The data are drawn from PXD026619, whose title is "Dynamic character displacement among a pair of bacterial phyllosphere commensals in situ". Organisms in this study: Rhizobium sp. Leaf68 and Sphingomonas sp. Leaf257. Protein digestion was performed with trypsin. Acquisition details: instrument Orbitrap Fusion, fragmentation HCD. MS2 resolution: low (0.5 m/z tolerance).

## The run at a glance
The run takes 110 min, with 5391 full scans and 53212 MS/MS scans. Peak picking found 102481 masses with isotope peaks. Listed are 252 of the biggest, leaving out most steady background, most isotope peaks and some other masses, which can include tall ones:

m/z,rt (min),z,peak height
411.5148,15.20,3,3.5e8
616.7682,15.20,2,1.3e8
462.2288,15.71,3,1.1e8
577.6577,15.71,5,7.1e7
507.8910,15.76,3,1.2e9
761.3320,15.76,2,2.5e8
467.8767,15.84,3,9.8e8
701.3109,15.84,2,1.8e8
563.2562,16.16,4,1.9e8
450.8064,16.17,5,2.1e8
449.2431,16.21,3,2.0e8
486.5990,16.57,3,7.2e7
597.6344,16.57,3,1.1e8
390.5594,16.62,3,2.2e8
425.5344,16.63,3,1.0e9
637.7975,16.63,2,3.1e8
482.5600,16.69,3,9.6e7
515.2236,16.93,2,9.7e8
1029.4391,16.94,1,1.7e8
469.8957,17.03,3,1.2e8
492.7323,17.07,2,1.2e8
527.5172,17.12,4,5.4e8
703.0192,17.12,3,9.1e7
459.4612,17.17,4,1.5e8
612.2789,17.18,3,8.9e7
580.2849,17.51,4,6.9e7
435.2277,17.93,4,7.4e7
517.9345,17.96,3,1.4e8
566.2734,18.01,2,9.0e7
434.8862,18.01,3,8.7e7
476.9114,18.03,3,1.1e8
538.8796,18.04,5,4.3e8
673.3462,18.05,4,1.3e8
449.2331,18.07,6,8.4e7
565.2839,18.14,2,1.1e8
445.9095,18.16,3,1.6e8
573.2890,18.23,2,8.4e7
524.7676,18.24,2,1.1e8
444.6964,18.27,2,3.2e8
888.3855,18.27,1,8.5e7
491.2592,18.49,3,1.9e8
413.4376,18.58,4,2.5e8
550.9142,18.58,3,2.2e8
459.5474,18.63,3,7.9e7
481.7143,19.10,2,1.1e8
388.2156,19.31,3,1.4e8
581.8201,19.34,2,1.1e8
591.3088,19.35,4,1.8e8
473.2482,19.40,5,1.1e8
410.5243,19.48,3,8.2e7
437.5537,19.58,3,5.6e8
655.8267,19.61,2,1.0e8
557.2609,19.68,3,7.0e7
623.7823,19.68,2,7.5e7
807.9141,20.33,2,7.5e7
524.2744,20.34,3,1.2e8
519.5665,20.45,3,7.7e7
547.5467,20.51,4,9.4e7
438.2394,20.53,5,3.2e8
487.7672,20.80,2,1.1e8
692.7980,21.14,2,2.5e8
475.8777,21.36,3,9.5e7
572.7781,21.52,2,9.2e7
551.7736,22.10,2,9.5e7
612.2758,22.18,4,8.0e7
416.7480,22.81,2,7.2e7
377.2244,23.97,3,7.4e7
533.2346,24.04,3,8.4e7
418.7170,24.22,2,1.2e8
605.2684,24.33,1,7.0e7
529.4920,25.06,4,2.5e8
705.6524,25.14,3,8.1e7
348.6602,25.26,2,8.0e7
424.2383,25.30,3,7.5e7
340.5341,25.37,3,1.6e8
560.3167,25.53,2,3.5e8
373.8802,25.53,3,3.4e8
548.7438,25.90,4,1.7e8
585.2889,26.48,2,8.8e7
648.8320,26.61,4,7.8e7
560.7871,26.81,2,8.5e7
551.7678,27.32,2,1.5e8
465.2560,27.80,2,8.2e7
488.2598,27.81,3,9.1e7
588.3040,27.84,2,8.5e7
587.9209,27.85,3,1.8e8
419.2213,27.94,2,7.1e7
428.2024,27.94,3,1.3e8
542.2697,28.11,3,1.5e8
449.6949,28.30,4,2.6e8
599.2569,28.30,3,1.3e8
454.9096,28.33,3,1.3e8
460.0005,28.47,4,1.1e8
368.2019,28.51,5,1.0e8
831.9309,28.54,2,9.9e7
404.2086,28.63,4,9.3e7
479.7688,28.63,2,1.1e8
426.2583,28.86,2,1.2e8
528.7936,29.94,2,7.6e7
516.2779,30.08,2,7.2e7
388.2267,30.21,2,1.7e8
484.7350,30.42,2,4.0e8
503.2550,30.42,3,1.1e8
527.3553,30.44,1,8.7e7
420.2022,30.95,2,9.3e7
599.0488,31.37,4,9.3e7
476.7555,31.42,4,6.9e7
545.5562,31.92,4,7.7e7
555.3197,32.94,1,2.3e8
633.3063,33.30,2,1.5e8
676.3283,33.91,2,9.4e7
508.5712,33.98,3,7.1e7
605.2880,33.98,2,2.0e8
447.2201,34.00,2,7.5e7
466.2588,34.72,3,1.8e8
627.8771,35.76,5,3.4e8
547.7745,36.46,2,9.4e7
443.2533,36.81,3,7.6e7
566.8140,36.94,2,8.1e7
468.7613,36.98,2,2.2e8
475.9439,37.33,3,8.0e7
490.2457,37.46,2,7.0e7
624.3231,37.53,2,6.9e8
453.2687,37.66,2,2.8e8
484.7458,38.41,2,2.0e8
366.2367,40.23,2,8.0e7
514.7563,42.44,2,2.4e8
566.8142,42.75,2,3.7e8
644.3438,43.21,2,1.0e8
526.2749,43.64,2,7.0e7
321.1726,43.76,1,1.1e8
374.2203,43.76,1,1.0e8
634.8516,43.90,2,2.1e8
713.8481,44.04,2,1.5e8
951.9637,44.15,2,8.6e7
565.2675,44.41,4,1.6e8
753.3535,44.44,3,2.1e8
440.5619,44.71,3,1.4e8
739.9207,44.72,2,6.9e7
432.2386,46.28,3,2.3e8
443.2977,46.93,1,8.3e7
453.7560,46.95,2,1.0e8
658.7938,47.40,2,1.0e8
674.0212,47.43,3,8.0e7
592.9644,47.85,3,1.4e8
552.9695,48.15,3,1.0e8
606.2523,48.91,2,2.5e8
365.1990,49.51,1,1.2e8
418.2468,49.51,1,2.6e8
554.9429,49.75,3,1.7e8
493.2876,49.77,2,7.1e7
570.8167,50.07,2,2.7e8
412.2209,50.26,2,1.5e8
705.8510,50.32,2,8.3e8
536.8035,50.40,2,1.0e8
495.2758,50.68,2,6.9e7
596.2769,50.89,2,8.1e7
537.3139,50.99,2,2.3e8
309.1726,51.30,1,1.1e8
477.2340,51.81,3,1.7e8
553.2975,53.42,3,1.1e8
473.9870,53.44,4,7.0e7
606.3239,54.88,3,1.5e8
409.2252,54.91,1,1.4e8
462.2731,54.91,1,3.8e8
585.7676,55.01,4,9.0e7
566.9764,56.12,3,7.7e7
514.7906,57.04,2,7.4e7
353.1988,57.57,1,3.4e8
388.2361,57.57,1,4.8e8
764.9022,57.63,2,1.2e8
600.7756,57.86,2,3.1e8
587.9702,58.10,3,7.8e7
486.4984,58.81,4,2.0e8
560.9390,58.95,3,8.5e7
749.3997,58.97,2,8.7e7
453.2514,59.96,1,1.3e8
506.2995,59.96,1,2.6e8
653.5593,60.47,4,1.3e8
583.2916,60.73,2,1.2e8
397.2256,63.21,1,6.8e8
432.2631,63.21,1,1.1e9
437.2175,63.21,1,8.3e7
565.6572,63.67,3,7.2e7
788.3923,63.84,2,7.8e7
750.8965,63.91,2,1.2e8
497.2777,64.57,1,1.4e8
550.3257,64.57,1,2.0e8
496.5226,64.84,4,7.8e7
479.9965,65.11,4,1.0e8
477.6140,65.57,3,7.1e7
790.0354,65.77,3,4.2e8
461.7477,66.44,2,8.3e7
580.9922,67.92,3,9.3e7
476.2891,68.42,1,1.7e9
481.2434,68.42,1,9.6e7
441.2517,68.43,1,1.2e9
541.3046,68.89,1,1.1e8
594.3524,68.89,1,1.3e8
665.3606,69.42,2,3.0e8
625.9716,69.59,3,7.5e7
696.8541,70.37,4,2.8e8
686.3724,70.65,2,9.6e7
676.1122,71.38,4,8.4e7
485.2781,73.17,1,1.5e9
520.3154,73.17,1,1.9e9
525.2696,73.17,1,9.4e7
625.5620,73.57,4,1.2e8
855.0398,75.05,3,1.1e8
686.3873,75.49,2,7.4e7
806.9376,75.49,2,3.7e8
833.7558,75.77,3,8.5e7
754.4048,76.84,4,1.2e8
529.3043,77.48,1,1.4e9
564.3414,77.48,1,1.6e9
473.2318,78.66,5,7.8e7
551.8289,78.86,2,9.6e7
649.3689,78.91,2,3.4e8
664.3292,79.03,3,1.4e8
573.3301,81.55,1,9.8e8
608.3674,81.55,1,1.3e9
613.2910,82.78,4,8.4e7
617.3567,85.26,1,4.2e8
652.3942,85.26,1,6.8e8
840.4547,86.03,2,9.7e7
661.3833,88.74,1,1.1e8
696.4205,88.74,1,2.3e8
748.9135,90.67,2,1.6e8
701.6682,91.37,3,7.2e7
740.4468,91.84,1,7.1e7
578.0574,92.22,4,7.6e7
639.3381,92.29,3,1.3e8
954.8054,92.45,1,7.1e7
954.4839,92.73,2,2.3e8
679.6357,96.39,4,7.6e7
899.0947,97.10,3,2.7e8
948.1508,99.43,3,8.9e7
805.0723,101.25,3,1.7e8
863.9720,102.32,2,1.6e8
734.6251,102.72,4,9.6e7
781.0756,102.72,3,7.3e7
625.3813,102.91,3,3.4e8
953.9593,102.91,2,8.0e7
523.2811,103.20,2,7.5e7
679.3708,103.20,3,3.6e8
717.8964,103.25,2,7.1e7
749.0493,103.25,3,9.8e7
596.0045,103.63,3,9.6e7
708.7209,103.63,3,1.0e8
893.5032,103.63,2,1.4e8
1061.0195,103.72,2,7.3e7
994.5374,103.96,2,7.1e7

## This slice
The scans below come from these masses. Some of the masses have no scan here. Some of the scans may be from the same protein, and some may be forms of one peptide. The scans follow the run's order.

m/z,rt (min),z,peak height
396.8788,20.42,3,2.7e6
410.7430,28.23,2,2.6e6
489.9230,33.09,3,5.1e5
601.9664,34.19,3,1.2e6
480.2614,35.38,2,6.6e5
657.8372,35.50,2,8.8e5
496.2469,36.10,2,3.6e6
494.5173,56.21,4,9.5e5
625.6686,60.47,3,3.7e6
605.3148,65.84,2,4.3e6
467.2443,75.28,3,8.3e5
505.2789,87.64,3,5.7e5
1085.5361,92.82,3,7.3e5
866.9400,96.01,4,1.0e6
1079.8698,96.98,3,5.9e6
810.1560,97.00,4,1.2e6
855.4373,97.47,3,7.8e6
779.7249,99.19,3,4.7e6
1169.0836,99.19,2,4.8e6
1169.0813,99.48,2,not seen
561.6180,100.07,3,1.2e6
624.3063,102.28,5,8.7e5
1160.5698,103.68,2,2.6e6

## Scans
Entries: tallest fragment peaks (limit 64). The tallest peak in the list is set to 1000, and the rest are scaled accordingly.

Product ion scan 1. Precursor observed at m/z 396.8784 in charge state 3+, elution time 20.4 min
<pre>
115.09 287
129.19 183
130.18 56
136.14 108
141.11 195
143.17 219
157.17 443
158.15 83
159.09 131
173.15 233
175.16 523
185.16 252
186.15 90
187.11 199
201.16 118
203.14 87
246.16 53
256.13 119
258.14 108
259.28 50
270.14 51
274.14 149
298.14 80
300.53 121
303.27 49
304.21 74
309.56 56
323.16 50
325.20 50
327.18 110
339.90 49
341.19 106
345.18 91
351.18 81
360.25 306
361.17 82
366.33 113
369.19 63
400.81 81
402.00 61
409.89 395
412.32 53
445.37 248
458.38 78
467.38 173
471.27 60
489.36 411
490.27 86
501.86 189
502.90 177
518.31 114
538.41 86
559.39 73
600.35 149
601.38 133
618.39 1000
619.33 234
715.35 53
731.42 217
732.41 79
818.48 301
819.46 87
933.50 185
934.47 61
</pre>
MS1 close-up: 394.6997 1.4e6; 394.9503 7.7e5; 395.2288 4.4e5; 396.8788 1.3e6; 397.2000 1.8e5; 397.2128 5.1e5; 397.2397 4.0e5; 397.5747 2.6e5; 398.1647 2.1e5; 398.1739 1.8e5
Assignments: y5 (618.39), y1 (175.16), a2 or y1-H2O (157.17), y4 (489.36), y7^2 (409.89), y3 (360.25), y7 (818.48), b2 (185.16), y5 isotope (619.33), y6 (731.42), y8 (933.50), y8^2 (467.38), y5-H2O (600.35), b3 (256.13), y6^2 (366.33), y7 isotope (819.46), y4 isotope (490.27), y10^2 (538.41), y3 isotope (361.17), y6 isotope (732.41), y8 isotope (934.47), y4-H2O (471.27), y5^2 (309.56), y2 (303.27)
Interpretation: IAADSIEEGKR (99%)
Source protein: Heparinase II/III family protein (N4G62_10155, A0ABU5LR22, Sphingomonas sanguinis)

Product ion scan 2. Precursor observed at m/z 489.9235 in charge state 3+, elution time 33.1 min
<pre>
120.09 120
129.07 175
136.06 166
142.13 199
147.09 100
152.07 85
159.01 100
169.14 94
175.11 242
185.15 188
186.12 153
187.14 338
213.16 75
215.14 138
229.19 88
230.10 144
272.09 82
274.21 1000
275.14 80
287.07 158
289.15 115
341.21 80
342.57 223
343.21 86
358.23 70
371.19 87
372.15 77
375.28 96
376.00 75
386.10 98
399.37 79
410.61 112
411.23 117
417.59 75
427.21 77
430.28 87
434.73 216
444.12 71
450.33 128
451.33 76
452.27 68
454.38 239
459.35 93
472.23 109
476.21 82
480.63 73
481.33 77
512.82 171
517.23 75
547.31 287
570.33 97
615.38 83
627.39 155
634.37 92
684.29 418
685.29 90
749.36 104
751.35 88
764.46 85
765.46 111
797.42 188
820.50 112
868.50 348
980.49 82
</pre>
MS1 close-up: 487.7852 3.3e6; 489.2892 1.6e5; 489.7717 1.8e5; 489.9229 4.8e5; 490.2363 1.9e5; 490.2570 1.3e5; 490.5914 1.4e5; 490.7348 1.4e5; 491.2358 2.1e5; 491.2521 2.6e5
Assignments: y2 (274.21), y6 (684.29), y8 (868.50), a2 (187.14), y5 (547.31), y1 (175.11), y8^2 (434.73), y7 (797.42), y10^2 (512.82), y12^2 (627.39), b2 (215.14), y11^2 (570.33), y6 isotope (685.29), y3-H2O (371.19), y4 (476.21), y7^2 (399.37), b4-NH3 (427.21), b4 (444.12)
Interpretation: LTNDGVAIHASDVR (99%)
Source protein: L,D-TPase catalytic domain-containing protein (NS258_08120, A0A147J922, Sphingomonas sanguinis)

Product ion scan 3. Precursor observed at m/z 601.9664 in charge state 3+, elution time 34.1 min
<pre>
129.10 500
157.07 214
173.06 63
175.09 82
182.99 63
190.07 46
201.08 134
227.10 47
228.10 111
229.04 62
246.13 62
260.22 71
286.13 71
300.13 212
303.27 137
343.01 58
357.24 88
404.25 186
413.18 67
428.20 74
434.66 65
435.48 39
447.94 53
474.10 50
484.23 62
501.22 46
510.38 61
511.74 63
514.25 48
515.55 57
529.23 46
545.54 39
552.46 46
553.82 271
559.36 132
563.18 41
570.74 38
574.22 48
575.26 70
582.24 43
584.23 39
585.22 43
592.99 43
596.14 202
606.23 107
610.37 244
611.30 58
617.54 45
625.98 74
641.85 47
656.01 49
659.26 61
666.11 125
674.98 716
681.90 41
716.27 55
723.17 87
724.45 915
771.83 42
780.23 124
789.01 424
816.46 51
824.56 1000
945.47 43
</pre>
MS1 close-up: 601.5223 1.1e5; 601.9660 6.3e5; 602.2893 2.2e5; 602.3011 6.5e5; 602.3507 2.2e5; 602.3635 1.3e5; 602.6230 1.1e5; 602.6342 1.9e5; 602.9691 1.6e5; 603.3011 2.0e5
Assignments: y15^2 (824.56), y13^2 (724.45), y12^2 (674.98), a2 (129.10), y14^2 (789.01), y10^2 (553.82), y11^2 (610.37), b2 (157.07), parent-H2O^3 (596.14), y4 (404.25), b3 (228.10), y6 (606.23), b4 (357.24), y1 (175.09), y9^2 (510.38), b6 (585.22), b15^2 (771.83)
Interpretation: GVAEVELSRQESDAASR (99%)
Source protein: Heparinase II/III family protein (N4G62_10155, A0ABU5LR22, Sphingomonas sanguinis)

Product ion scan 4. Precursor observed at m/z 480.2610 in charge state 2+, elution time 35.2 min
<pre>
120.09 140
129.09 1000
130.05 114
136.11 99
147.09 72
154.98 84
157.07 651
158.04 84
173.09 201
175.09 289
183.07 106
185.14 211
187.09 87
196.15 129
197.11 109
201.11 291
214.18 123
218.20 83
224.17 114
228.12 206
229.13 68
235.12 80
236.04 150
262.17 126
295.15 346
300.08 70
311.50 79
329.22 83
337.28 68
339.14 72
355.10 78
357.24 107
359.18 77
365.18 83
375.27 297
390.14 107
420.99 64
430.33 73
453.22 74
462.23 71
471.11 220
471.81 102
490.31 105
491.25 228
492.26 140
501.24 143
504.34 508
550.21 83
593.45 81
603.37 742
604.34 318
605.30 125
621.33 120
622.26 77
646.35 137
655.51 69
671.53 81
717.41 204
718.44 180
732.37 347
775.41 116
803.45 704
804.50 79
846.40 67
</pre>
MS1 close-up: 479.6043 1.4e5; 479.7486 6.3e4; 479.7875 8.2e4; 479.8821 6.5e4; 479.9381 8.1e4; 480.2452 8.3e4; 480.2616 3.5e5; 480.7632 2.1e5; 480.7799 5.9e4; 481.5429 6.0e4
Relative to scan 3, the neutral mass is about 844.37 Da lighter. The peaks in common include that scan's b2, b3, b4 and y1.
Assignments: a2 (129.09), y5 (603.37), y7 (803.45), b2 (157.07), y4 (504.34), y6 (732.37), y5 isotope (604.34), y3 (375.27), y1 (175.09), b3 (228.12), y2 (262.17), b4 (357.24), a4 (329.22), y7 isotope (804.50), b4-H2O (339.14)
Interpretation: GVAEVELSR (98%)
Source protein: Heparinase II/III family protein (N4G62_10155, A0ABU5LR22, Sphingomonas sanguinis)

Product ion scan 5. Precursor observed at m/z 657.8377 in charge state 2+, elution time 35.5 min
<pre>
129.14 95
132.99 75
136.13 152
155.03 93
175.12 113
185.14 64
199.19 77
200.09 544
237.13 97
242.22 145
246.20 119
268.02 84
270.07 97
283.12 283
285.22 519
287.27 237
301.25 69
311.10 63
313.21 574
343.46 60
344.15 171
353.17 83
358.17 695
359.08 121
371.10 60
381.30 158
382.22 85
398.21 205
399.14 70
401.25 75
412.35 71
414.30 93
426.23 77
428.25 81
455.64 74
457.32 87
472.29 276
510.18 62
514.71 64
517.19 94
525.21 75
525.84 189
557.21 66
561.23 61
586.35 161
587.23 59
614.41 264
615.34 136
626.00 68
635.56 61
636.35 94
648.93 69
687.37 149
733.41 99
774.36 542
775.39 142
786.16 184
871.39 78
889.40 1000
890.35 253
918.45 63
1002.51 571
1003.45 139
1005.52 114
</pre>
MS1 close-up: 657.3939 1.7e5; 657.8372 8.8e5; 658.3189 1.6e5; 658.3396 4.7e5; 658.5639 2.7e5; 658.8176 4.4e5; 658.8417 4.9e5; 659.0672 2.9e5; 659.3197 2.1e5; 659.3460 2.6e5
Assignments: y8 (889.40), y3-NH3 (358.17), b4 (313.21), y9 (1002.51), b3 (200.09), y7 (774.36), a4 (285.22), y4 (472.29), y8 isotope (890.35), a5 (398.21), y6^2 (344.15), y5 (586.35), y6 (687.37), y7 isotope (775.39), y9 isotope (1003.45), y3-NH3 isotope (359.08), y2 (246.20), y1 (175.12), b2 (129.14), y8-H2O (871.39), b5 (426.23), parent-H2O^2 (648.93), y5 isotope (587.23)
Interpretation: AGALLDSTNPEAR (99%)
Source protein: Alpha-D-xyloside xylohydrolase (GGR46_000697, A0A7W6NW60, Sphingomonas kyeonggiensis)

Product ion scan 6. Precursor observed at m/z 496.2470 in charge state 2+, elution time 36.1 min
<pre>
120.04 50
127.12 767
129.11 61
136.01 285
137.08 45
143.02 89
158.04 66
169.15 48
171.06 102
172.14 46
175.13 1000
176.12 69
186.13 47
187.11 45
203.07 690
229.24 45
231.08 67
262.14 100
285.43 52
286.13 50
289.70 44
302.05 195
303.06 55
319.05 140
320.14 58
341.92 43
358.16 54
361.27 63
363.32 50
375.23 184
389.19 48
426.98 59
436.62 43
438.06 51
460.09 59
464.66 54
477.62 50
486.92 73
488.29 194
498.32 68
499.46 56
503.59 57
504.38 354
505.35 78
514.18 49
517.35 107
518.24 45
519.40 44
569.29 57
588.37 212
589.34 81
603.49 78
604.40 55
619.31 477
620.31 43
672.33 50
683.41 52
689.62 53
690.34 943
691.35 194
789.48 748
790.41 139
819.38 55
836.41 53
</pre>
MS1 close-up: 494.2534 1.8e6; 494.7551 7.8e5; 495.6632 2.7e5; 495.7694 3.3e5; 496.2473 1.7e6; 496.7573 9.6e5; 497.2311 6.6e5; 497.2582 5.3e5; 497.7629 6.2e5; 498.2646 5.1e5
Assignments: y1 or a2 (175.13), y6 (690.34), y7 (789.48), b2 (203.07), y5 (619.31), y4 (504.38), b3 (302.05), y6 isotope (691.35), b5 (488.29), y3 (375.23), y7 isotope (790.41), y2 (262.14), y4 isotope (505.35), y6-H2O (672.33), y5 isotope (620.31)
Interpretation: AMVADELSR (99%)
Source protein: NAD(P)H-quinone oxidoreductase (N4G62_17725, A0ABU5LVY0, Sphingomonas sanguinis)

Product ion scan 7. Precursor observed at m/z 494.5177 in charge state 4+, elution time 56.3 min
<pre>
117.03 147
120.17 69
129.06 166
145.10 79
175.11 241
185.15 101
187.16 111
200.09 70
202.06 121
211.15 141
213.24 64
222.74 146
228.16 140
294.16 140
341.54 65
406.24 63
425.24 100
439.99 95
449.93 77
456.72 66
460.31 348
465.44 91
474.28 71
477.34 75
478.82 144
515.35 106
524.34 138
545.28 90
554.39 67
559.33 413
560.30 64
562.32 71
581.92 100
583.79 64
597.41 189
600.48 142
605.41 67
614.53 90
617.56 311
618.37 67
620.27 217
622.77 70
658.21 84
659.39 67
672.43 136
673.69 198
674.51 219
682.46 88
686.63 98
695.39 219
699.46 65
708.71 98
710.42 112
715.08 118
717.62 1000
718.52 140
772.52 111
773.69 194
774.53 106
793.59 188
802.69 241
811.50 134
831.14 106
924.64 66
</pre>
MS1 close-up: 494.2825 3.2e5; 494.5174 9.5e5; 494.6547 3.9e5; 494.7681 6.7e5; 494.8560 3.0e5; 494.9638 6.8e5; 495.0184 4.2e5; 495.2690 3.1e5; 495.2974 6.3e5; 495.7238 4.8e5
Assignments: y12^2 (717.62), y10^2 (617.56), y14^2 (802.69), y1 (175.11), y12^3 (478.82), b2-NH3 (211.15), b2 (228.16), y2-H2O (294.16), b6-H2O or y8^2 (524.34), y15^2 (831.14), y9^2 (581.92), y3 (425.24), y4-NH3 (545.28), y11^3 (449.93), y4 (562.32), a2 (200.09), y15^3 (554.39), y3^2 (213.24)
Interpretation: VQSGGLSLADRLSEHLHR (99%)
Source protein: a variant or close relative of Heparinase II/III family protein (N4G62_10155, A0ABU5LR22, Sphingomonas sanguinis)

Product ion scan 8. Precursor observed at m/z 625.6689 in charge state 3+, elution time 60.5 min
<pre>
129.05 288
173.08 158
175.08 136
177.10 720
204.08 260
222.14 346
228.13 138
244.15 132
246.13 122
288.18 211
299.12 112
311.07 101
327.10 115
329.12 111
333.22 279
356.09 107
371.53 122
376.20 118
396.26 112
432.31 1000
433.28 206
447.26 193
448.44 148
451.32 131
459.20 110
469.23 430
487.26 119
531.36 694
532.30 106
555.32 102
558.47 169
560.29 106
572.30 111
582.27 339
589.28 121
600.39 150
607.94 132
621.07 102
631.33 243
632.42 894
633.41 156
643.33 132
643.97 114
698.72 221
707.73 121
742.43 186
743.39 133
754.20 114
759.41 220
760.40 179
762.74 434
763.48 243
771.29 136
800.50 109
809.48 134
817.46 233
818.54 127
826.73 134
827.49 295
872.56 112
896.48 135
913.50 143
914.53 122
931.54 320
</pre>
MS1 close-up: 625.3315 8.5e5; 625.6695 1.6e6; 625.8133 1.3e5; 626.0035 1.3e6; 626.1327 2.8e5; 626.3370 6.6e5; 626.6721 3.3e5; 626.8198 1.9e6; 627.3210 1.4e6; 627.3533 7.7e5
Assignments: none
Interpretation: none found

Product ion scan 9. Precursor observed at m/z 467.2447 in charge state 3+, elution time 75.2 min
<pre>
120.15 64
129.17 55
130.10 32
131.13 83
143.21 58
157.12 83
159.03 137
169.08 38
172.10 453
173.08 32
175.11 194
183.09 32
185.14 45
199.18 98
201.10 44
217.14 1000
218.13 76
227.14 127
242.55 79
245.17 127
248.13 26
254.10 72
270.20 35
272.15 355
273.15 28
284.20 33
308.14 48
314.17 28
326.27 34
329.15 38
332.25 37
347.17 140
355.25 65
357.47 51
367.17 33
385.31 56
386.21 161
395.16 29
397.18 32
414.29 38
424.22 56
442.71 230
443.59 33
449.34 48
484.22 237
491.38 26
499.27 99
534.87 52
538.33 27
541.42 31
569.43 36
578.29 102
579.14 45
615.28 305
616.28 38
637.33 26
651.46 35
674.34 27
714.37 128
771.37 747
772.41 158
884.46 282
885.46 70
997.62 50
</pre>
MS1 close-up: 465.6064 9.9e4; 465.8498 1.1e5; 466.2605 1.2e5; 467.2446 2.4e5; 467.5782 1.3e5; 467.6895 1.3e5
Assignments: a2 (217.14), y7 (771.37), y2-H2O (272.15), y5 (615.28), y8 (884.46), y4 (484.22), y8^2 (442.71), y1 (175.11), y7^2 or y11^3 (386.21), y7 isotope (772.41), y3 (347.17), y6 (714.37), b2-H2O (227.14), b2 (245.17), y11^2 (578.29), y9^2 (499.27), y1-H2O (157.12), y8 isotope (885.46), y10^2 (534.87), y9 (997.62), y5^2 (308.14), y3-H2O (329.15), y5 isotope (616.28), b3 (332.25), b3-H2O (314.17)
Interpretation: MISALLGVMHGDR (99%)
Source protein: Heparinase II/III family protein (N4G62_10155, A0ABU5LR22, Sphingomonas sanguinis)

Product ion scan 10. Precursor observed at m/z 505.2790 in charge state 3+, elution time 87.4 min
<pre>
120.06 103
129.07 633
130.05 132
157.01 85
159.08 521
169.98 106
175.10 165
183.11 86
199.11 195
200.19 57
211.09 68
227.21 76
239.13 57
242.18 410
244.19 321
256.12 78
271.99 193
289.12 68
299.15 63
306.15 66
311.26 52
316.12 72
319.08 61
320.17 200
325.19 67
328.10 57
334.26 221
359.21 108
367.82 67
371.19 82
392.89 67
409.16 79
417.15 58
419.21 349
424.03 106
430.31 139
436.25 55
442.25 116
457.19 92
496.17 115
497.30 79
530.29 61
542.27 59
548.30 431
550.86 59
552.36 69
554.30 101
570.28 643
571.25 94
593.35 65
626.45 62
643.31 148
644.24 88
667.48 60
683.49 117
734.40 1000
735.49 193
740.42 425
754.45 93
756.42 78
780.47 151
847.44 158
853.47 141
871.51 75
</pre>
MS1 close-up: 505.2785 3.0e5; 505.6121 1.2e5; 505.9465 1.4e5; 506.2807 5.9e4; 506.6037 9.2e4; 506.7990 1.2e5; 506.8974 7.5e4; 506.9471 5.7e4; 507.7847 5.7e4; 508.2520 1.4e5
Assignments: y5 (734.40), b6 (570.28), b2 (129.07), imm W (159.08), y4 (548.30), y3 (419.21), b7^2 (334.26), y5 isotope (735.49), y1 (175.10), y6 (847.44), b8 (780.47), b6 isotope (571.25), b5 (457.19), y1-H2O (157.01), b6-H2O (552.36), y2-NH3 (289.12), b7-H2O^2 (325.19), y5^2 (367.82), y2 (306.15), y4-H2O (530.29), b7 (667.48), b4 (328.10), b3-H2O (239.13), b4-NH3 (311.26)
Interpretation: GAKAEIPIWEIMR (99%)
Source protein: NAD(P)H-quinone oxidoreductase (N4G62_17725, A0ABU5LVY0, Sphingomonas sanguinis)

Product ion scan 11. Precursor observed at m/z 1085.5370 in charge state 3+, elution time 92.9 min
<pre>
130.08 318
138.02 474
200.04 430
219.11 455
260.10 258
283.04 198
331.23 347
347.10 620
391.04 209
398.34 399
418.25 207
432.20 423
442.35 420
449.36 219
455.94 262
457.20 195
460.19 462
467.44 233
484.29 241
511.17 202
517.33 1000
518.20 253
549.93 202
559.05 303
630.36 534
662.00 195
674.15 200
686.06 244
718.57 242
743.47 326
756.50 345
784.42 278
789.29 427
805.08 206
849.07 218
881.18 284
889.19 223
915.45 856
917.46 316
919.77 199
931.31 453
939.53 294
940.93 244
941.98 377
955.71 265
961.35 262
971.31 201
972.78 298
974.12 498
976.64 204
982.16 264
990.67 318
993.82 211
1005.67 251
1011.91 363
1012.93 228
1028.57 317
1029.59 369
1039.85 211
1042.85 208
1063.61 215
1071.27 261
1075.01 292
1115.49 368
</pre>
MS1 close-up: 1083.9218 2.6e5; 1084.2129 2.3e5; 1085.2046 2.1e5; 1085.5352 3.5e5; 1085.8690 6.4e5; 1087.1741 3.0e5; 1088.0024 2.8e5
Assignments: y5 (517.33), y9 (915.45), b3 (347.10), y6 (630.36), b4 or y4 (460.19), b2 (219.11), b7 (789.29), y11 (1115.49), y3 (331.23), y7 (743.47), y10 (1028.57), b8 (917.46), y2 (260.10), y5 isotope (518.20)
Interpretation: AM[+15.9949]QIAEEKQAVAQYGSSDSGASLGDILGEALK with an M+1 precursor (90%)
Source protein: 30S ribosomal protein S1 (rpsA, A0A147J5T8, Sphingomonas sanguinis)

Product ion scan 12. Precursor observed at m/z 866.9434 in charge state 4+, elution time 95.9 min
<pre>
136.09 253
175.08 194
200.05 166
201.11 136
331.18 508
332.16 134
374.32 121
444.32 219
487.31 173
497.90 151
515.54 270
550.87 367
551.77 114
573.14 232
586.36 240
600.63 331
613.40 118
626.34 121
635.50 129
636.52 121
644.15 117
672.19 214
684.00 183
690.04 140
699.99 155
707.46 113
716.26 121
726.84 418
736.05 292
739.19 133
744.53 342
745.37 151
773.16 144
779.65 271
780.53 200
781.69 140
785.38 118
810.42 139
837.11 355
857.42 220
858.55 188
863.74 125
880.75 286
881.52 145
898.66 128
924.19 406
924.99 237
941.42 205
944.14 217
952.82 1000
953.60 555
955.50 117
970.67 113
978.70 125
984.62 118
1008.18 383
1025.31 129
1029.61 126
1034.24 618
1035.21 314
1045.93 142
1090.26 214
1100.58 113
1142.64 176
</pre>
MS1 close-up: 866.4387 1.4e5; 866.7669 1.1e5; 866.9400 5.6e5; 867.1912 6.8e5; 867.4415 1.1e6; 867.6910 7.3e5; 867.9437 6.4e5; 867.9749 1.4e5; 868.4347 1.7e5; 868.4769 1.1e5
Assignments: y20^2 (952.82), y21^2 (1034.24), b3 (331.18), y19^2 (924.19), y30^3 (1008.18), b10^2 (550.87), y17^2 (837.11), y7 (744.53), b11^2 (600.63), y15^2 (736.05), y18^2 (880.75), y16^2 (779.65), imm Y (136.09), b4 (444.32), y13^2 (672.19), y1 or a2 (175.08), y11 (1142.64), a5 or y4 (487.31), b13^2 (699.99), y7 isotope (745.37), y31^3 (1045.93), y21^3 (690.04), b9 (1029.61), b6-H2O (626.34), y3 (374.32), y9 (970.67), b10 (1100.58), y14^2 (707.46)
Interpretation: AMQIAEEKQAVAQYGSSDSGASLGDILGEALKAR (99%)
Source protein: 30S ribosomal protein S1 (rpsA, A0A147J5T8, Sphingomonas sanguinis)

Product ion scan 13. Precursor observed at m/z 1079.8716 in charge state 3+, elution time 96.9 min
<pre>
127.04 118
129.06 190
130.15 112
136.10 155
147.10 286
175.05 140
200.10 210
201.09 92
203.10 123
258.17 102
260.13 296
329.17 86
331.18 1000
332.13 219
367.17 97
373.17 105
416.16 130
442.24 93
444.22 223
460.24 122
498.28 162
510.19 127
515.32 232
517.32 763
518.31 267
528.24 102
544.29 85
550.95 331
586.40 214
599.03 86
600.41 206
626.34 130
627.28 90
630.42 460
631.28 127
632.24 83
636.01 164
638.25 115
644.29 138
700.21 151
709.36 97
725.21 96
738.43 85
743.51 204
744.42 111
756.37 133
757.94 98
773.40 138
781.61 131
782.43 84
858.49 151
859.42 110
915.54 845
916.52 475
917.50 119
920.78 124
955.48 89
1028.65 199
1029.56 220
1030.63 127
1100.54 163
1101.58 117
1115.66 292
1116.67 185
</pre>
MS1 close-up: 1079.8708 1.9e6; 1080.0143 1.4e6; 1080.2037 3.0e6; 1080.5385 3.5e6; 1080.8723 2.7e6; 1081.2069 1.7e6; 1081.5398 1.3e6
Compared with scan 12, the neutral mass is about 227.15 Da lighter. Recurring here: scan 12's b4, b9, b10, b10^2 and b11^2. Moved by the same mass, divided by the ion's charge: scan 12's y3 to 147.10 (y1 here), y7 to 517.32 (y5 here), y9 to 743.51 (y7 here), y11 to 915.54 (y9 here), y21^2 to 920.78 (y19^2 here).
Assignments: b3 or y3 (331.18), y9 (915.54), y5 (517.32), y9 isotope (916.52), y6 (630.42), b10^2 (550.95), y2 (260.13), y11 (1115.66), y1 (147.10), y5 isotope (518.31), b5 (515.32), b4 (444.22), b9 (1029.56), b11^2 (600.41), y7 (743.51), y10 (1028.65), y11 isotope (1116.67), b12^2 (636.01), b10 (1100.54), b5-NH3 (498.28), imm Y (136.10), y8 (858.49), a2 (175.05), b6 (644.29), b7 (773.40), b7-NH3 (756.37), b14^2 (781.61), b6-H2O (626.34), y6 isotope (631.28), b9 isotope (1030.63), y19^2 (920.78), b2 (203.10), y4 (460.24), b10 isotope (1101.58), y7 isotope (744.42)
Interpretation: AMQIAEEKQAVAQYGSSDSGASLGDILGEALK (99%)
Source protein: 30S ribosomal protein S1 (rpsA, A0A147J5T8, Sphingomonas sanguinis)

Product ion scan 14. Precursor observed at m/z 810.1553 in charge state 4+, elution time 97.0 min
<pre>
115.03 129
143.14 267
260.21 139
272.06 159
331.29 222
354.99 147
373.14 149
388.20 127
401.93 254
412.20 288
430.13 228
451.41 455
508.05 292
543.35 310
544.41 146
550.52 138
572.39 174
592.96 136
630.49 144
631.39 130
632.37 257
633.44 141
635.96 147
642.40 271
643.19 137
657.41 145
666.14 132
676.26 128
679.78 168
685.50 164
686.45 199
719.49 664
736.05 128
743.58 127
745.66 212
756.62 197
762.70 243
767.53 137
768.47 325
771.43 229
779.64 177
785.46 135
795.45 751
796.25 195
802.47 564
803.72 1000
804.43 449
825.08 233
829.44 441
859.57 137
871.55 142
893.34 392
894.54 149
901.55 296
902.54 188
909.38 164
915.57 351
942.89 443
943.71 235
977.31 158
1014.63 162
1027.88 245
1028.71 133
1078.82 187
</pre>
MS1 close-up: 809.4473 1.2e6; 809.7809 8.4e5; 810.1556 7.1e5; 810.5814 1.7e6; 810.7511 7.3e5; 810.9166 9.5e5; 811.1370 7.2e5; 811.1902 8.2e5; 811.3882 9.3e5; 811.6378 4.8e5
The same neutral mass as scan 13, at another charge and at about the same time. Shared peaks include scan 13's b12^2, y2, y6, y7 and y9.
Assignments: b8^2 (451.41), y9 (915.57), b8 (901.55), y3 or b3 (331.29), b8 isotope (902.54), b12^2 (635.96), y6 (630.49), y2 (260.21), y7 (743.58)
Interpretation: AMQIAEEKQAVAQYGSSDSGASLGDILGEALK (90%)
Source protein: 30S ribosomal protein S1 (rpsA, A0A147J5T8, Sphingomonas sanguinis)

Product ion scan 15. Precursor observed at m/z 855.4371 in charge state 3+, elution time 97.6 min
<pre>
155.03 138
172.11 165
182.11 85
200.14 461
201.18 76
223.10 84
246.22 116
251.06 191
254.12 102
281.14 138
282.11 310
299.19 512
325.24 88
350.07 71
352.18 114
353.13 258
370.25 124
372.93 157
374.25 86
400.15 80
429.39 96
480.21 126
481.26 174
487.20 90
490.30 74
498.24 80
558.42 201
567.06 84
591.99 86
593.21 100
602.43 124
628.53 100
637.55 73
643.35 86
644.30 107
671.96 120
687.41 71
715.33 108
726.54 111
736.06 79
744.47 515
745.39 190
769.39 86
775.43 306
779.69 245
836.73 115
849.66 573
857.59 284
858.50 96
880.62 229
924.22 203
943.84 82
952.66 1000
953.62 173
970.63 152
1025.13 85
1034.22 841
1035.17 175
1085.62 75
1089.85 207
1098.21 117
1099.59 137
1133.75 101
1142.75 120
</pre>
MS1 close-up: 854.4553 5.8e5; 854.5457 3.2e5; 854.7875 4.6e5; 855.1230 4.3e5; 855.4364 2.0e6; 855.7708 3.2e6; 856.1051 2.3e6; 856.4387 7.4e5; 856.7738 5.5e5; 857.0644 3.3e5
Compared with scan 12, this peptide measures about 900.46 Da lighter. The peaks in common include scan 12's y11, y13^2, y15^2, y16^2, y18^2, y19^2, y20^2 and y21^2. Moved by the same mass: scan 12's b10 to 200.14 (b2 here).
Assignments: y20^2 (952.66), y21^2 (1034.22), parent-H2O^3 (849.66), y7 (744.47), b3 (299.19), b2 (200.14), b3-NH3 (282.11), y8 (857.59), y16^2 (779.69), y18^2 (880.62), y19^2 (924.22), y5 (558.42), y7 isotope (745.39), b5-NH3 (481.26), a2 (172.11), y7^2 (372.93), y9 (970.63), b3-H2O (281.14), b5-H2O (480.21), b4 (370.25), y11 (1142.75), y13^2 (671.96), y22^2 (1098.21), y2 (246.22), b4-H2O (352.18), b6-NH3 (644.30), y23^2 (1133.75), y12^2 (628.53), y8^2 (429.39), y8 isotope (858.50), y3 (374.25), b6-H2O (643.35), b2-H2O (182.11), b5 (498.24), y15^2 (736.06), y10 (1085.62), y6 (687.41)
Interpretation: QAVAQYGSSDSGASLGDILGEALKAR (99%)
Source protein: 30S ribosomal protein S1 (rpsA, A0A147J5T8, Sphingomonas sanguinis)

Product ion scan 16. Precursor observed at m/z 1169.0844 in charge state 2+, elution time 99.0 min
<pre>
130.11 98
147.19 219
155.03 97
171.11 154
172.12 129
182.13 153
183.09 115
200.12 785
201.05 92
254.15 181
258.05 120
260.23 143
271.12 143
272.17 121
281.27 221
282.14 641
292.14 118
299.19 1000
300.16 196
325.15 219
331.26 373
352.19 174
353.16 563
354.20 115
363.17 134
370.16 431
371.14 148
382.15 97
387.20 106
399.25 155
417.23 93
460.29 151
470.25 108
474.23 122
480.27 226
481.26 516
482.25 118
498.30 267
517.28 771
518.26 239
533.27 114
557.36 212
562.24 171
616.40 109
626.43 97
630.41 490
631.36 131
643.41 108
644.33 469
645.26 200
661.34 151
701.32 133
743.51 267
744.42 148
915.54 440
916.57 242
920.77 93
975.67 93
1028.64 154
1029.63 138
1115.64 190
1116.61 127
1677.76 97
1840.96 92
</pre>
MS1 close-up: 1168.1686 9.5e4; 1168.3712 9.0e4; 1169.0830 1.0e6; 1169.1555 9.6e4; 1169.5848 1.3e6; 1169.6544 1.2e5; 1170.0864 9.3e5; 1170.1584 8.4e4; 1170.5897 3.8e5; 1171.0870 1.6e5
Against scan 15, the neutral mass is about 227.14 Da lighter. The peaks in common include that scan's b2, b3, b4 and b5. Shifted by that mass: that scan's y3 to 147.19 (y1 here), y5 to 331.26 (y3 here), y6 to 460.29 (y4 here), y7 to 517.28 (y5 here), y8 to 630.41 (y6 here).
Assignments: b3 (299.19), b2 (200.12), y5 (517.28), b3-NH3 (282.14), b4-NH3 (353.16), b5-NH3 (481.26), y6 (630.41), b6-NH3 (644.33), y9 (915.54), b4 (370.16), y3 (331.26), b5 (498.30), y7 (743.51), y9 isotope (916.57), y5 isotope (518.26), b5-H2O (480.27), b3-H2O (281.27), y1 (147.19), b6-NH3 isotope (645.26), y11 (1115.64), b4-H2O (352.19), y10 (1028.64), b2-H2O (182.13), b6 (661.34), y4 (460.29), y7 isotope (744.42), b4 isotope (371.14), y2 (260.23), a3 (271.12), b7-NH3 (701.32), y6 isotope (631.36), y11 isotope (1116.61), b5-NH3 isotope (482.25), b4-NH3 isotope (354.20), b6-H2O (643.41), a5 (470.25), y1-NH3 (130.11), y20-H2O^2 (975.67), y19^2 (920.77)
Interpretation: QAVAQYGSSDSGASLGDILGEALK (99%)
Source protein: 30S ribosomal protein S1 (rpsA, A0A147J5T8, Sphingomonas sanguinis)

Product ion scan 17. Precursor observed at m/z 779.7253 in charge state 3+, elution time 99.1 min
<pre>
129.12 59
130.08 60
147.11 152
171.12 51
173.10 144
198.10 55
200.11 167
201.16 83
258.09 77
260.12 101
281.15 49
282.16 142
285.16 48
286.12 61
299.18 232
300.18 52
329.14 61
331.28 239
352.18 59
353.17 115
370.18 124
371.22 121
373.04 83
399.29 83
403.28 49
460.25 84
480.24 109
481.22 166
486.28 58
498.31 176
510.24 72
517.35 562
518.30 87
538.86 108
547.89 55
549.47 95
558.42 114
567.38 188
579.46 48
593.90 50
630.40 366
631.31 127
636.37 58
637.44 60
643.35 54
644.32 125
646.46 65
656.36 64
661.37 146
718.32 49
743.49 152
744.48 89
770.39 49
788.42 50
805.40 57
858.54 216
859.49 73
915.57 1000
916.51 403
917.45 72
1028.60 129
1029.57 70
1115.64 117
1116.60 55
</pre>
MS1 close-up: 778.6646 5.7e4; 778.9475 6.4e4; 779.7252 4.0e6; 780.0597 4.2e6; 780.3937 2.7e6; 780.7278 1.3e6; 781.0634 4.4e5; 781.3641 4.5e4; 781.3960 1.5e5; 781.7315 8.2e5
The same neutral mass as scan 16, in a different charge state and at about the same time. The peaks in common include that scan's y3, y4, y5, y6, y7, y9, y10 and y11.
Assignments: y9 (915.57), y5 (517.35), y9 isotope (916.51), y6 (630.40), y3 (331.28), b3 (299.18), y8 (858.54), b12-H2O^2 (567.38), b5 (498.31), b2 (200.11), b5-NH3 (481.22), y1 (147.11), y7 (743.49), b6 (661.37), b3-NH3 (282.16), y10 (1028.60), y6 isotope (631.31), b6-NH3 (644.32), b4 (370.18), y11 (1115.64), b4-NH3 (353.17), y11^2 (558.42), b5-H2O (480.24), y2 (260.12), y7 isotope (744.48), y5 isotope (518.30), y4 (460.25), y8 isotope (859.49), y10 isotope (1029.57), b14-H2O^2 (646.46), y1-NH3 (130.08), b4-H2O (352.18), y1-H2O (129.12), b8 (805.40), y11 isotope (1116.60), b6-H2O (643.35), y12^2 (593.90), b8-NH3 (788.42), b3-H2O (281.15), b7 (718.32)
Interpretation: QAVAQYGSSDSGASLGDILGEALK (99%)
Source protein: 30S ribosomal protein S1 (rpsA, A0A147J5T8, Sphingomonas sanguinis)

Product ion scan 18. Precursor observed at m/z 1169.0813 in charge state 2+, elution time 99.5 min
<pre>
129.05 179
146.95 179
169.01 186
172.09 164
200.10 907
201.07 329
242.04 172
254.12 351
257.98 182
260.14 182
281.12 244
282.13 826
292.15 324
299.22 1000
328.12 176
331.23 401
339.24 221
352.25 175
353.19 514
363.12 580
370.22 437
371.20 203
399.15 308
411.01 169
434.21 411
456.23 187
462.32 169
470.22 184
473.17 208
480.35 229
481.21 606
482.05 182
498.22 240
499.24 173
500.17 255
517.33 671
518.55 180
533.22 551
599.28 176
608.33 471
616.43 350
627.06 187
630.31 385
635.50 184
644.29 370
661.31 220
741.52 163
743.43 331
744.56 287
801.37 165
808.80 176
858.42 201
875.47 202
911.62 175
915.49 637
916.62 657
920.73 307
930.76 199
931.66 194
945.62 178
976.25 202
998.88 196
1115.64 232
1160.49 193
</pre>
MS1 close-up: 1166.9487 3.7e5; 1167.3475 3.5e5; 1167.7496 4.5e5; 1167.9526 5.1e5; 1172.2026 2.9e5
The same neutral mass as scan 17, in a different charge state and at about the same time. Shared peaks include scan 17's y2, y3, y5, y6, y7, y8, y9 and y11.
Assignments: b3 (299.22), b2 (200.10), b3-NH3 (282.13), y5 (517.33), y9 (915.49), b5-NH3 (481.21), b4-NH3 (353.19), b4 (370.22), y3 (331.23), y6 (630.31), b6-NH3 (644.29), y7 (743.43), y19^2 (920.73), y5-NH3 (500.17), b3-H2O (281.12), b5 (498.22), y11 (1115.64), b5-H2O (480.35), b6 (661.31), b9-NH3 (875.47), y8 (858.42), a5 (470.22), y2 (260.14), b5-NH3 isotope (482.05), y1-H2O (129.05), b4-H2O (352.25), a2 (172.09)
Interpretation: QAVAQYGSSDSGASLGDILGEALK (99%)
Source protein: 30S ribosomal protein S1 (rpsA, A0A147J5T8, Sphingomonas sanguinis)

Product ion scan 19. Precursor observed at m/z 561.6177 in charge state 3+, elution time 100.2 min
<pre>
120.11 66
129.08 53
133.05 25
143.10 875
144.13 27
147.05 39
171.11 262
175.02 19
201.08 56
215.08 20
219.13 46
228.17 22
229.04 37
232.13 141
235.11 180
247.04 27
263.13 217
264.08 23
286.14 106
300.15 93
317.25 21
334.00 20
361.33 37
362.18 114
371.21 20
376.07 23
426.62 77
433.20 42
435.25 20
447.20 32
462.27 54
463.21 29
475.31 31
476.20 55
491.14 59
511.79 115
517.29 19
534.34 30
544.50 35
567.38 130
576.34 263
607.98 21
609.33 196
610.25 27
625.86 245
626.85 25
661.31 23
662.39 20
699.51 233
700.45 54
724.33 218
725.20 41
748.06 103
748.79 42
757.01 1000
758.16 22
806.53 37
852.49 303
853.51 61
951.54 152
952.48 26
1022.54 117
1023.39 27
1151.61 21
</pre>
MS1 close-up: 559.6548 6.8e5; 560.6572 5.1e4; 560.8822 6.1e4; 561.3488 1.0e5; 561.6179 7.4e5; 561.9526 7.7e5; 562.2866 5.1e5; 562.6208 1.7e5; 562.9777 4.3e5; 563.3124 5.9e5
Assignments: y13^2 (757.01), a2 (143.10), y7 (852.49), y10^2 (576.34), b2 (171.11), y11^2 (625.86), y12^2 (699.51), y6 (724.33), y5 (609.33), y8 (951.54), y2 (232.13), y10-H2O^2 (567.38), y9 (1022.54), y9^2 (511.79), b3 (286.14), y13-H2O^2 (748.06), y7^2 (426.62), imm F (120.11), y7 isotope (853.51), y8^2 (476.20), y4 (462.27), b4 (433.20), y6 isotope (725.20), y14^2 (806.53), y3 (361.33), y5 isotope (610.25), y9 isotope (1023.39), y8 isotope (952.48), b6 (661.31), y10 (1151.61), y2-NH3 (215.08)
Interpretation: AVDFVEAVKDFTEGR (99%)
Source protein: NAD(P)H-quinone oxidoreductase (N4G62_17725, A0ABU5LVY0, Sphingomonas sanguinis)

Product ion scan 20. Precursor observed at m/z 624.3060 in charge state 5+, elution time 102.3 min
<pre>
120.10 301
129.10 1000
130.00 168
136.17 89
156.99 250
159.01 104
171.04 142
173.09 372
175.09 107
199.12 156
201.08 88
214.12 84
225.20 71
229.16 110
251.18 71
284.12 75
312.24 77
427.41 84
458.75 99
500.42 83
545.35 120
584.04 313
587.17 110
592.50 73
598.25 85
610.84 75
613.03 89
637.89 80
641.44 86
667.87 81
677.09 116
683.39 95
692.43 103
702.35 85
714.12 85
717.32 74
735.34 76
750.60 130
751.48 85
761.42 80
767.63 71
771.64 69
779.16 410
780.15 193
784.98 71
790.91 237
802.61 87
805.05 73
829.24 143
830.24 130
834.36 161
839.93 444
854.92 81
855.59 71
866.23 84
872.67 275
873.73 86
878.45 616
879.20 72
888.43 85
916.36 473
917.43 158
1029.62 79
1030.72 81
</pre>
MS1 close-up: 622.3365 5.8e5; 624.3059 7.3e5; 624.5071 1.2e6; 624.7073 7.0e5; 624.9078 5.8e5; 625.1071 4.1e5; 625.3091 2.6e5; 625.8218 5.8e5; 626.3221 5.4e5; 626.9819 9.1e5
Assignments: a2 (129.10), y22^3 (878.45), y7 (916.36), y21^3 (839.93), y6 or y13^2 (779.16), y9^2 (584.04), imm F (120.10), b2 (156.99), y20^3 (790.91), y7 isotope (917.43), y14^2 (829.24), y4 (545.35), y1 (175.09), imm W (159.01), y5 (692.43), y7^2 (458.75), y10^2 (641.44), y8 (1029.62)
Interpretation: GVESIDFARPDWSTGFADHLHSFAWLR (99%)
Source protein: Heparinase II/III family protein (N4G62_10155, A0ABU5LR22, Sphingomonas sanguinis)

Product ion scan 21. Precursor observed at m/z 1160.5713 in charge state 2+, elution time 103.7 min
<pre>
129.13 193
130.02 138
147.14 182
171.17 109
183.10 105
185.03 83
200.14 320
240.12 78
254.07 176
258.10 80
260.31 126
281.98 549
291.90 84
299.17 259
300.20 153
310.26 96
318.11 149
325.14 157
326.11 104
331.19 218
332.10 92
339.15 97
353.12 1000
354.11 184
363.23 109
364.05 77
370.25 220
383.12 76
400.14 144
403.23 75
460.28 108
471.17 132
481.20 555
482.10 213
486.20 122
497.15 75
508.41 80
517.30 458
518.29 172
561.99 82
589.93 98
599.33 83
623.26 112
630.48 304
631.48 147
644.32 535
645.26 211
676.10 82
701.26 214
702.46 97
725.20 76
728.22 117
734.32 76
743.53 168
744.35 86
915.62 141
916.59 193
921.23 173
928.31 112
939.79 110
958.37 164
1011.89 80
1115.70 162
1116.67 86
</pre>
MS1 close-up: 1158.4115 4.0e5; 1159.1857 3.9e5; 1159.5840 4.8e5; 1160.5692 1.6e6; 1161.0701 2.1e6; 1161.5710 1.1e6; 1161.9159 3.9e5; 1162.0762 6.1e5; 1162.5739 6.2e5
Relative to scan 18, this peptide measures about 17.02 Da lighter. Shared peaks include that scan's y2, y3, y5, y6, y7, y9 and y11. Shifted by that mass: scan 18's b2 to 183.10, b3 to 281.98, b4 to 353.12, b5 to 481.20, b6 to 644.32.
Assignments: b4 (353.12), b5 (481.20), b3 (281.98), b6 (644.32), y5 (517.30), y6 (630.48), y3 (331.19), b7 (701.26), b5 isotope (482.10), b6 isotope (645.26), y1-H2O (129.13), b4 isotope (354.11), y1 (147.14), a3 (254.07), y5 isotope (518.29), y7 (743.53), y11 (1115.70), a4 (325.14), y6 isotope (631.48), y9 (915.62), y2 (260.31), y4 (460.28), b2 (183.10), y11 isotope (1116.67), y7 isotope (744.35)
Interpretation: [-17.0265]-QAVAQYGSSDSGASLGDILGEALK (99%)
Source protein: 30S ribosomal protein S1 (rpsA, A0A147J5T8, Sphingomonas sanguinis)

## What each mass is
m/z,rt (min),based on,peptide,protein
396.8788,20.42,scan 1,IAADSIEEGKR,Heparinase II/III family protein (A0ABU5LR22)
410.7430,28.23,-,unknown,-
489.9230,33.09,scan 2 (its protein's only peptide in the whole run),LTNDGVAIHASDVR,"L,D-TPase catalytic domain-containing protein (A0A147J922) (rests on one peptide)"
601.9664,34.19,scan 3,GVAEVELSRQESDAASR,Heparinase II/III family protein (A0ABU5LR22)
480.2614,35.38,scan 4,GVAEVELSR,Heparinase II/III family protein (A0ABU5LR22)
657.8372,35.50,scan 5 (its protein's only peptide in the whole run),AGALLDSTNPEAR,Alpha-D-xyloside xylohydrolase (A0A7W6NW60) (rests on one peptide)
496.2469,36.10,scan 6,AMVADELSR,NAD(P)H-quinone oxidoreductase (A0ABU5LVY0)
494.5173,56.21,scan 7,VQSGGLSLADRLSEHLHR,a variant or close relative of Heparinase II/III family protein (A0ABU5LR22)
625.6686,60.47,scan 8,unknown,-
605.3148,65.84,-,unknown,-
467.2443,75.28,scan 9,MISALLGVMHGDR,Heparinase II/III family protein (A0ABU5LR22)
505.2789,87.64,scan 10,GAKAEIPIWEIMR,NAD(P)H-quinone oxidoreductase (A0ABU5LVY0)
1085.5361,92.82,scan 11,AM[+15.9949]QIAEEKQAVAQYGSSDSGASLGDILGEALK with an M+1 precursor,rpsA
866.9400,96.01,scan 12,AMQIAEEKQAVAQYGSSDSGASLGDILGEALKAR,rpsA
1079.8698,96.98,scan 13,AMQIAEEKQAVAQYGSSDSGASLGDILGEALK,rpsA
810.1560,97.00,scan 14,AMQIAEEKQAVAQYGSSDSGASLGDILGEALK,rpsA
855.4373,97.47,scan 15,QAVAQYGSSDSGASLGDILGEALKAR,rpsA
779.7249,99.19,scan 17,QAVAQYGSSDSGASLGDILGEALK,rpsA
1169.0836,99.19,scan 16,QAVAQYGSSDSGASLGDILGEALK,rpsA
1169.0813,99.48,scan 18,QAVAQYGSSDSGASLGDILGEALK,rpsA
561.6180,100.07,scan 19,AVDFVEAVKDFTEGR,NAD(P)H-quinone oxidoreductase (A0ABU5LVY0)
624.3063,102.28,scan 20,GVESIDFARPDWSTGFADHLHSFAWLR,Heparinase II/III family protein (A0ABU5LR22)
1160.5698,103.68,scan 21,[-17.0265]-QAVAQYGSSDSGASLGDILGEALK,rpsA

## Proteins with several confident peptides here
- Scans 1, 3, 4, 7, 9 and 20: 6 peptides of Heparinase II/III family protein (N4G62_10155, A0ABU5LR22, Sphingomonas sanguinis) or of its close relatives.
- Scans 6, 10 and 19: 3 peptides of NAD(P)H-quinone oxidoreductase (N4G62_17725, A0ABU5LVY0, Sphingomonas sanguinis). These scans cover residues 193-207, 242-254 and 273-281 of its 331 residues.
- Scans 11, 12, 13, 14, 15, 16, 17, 18 and 21: 4 peptides of 30S ribosomal protein S1 (rpsA, A0A147J5T8, Sphingomonas sanguinis). These scans cover residues 533-566 of its 569 residues.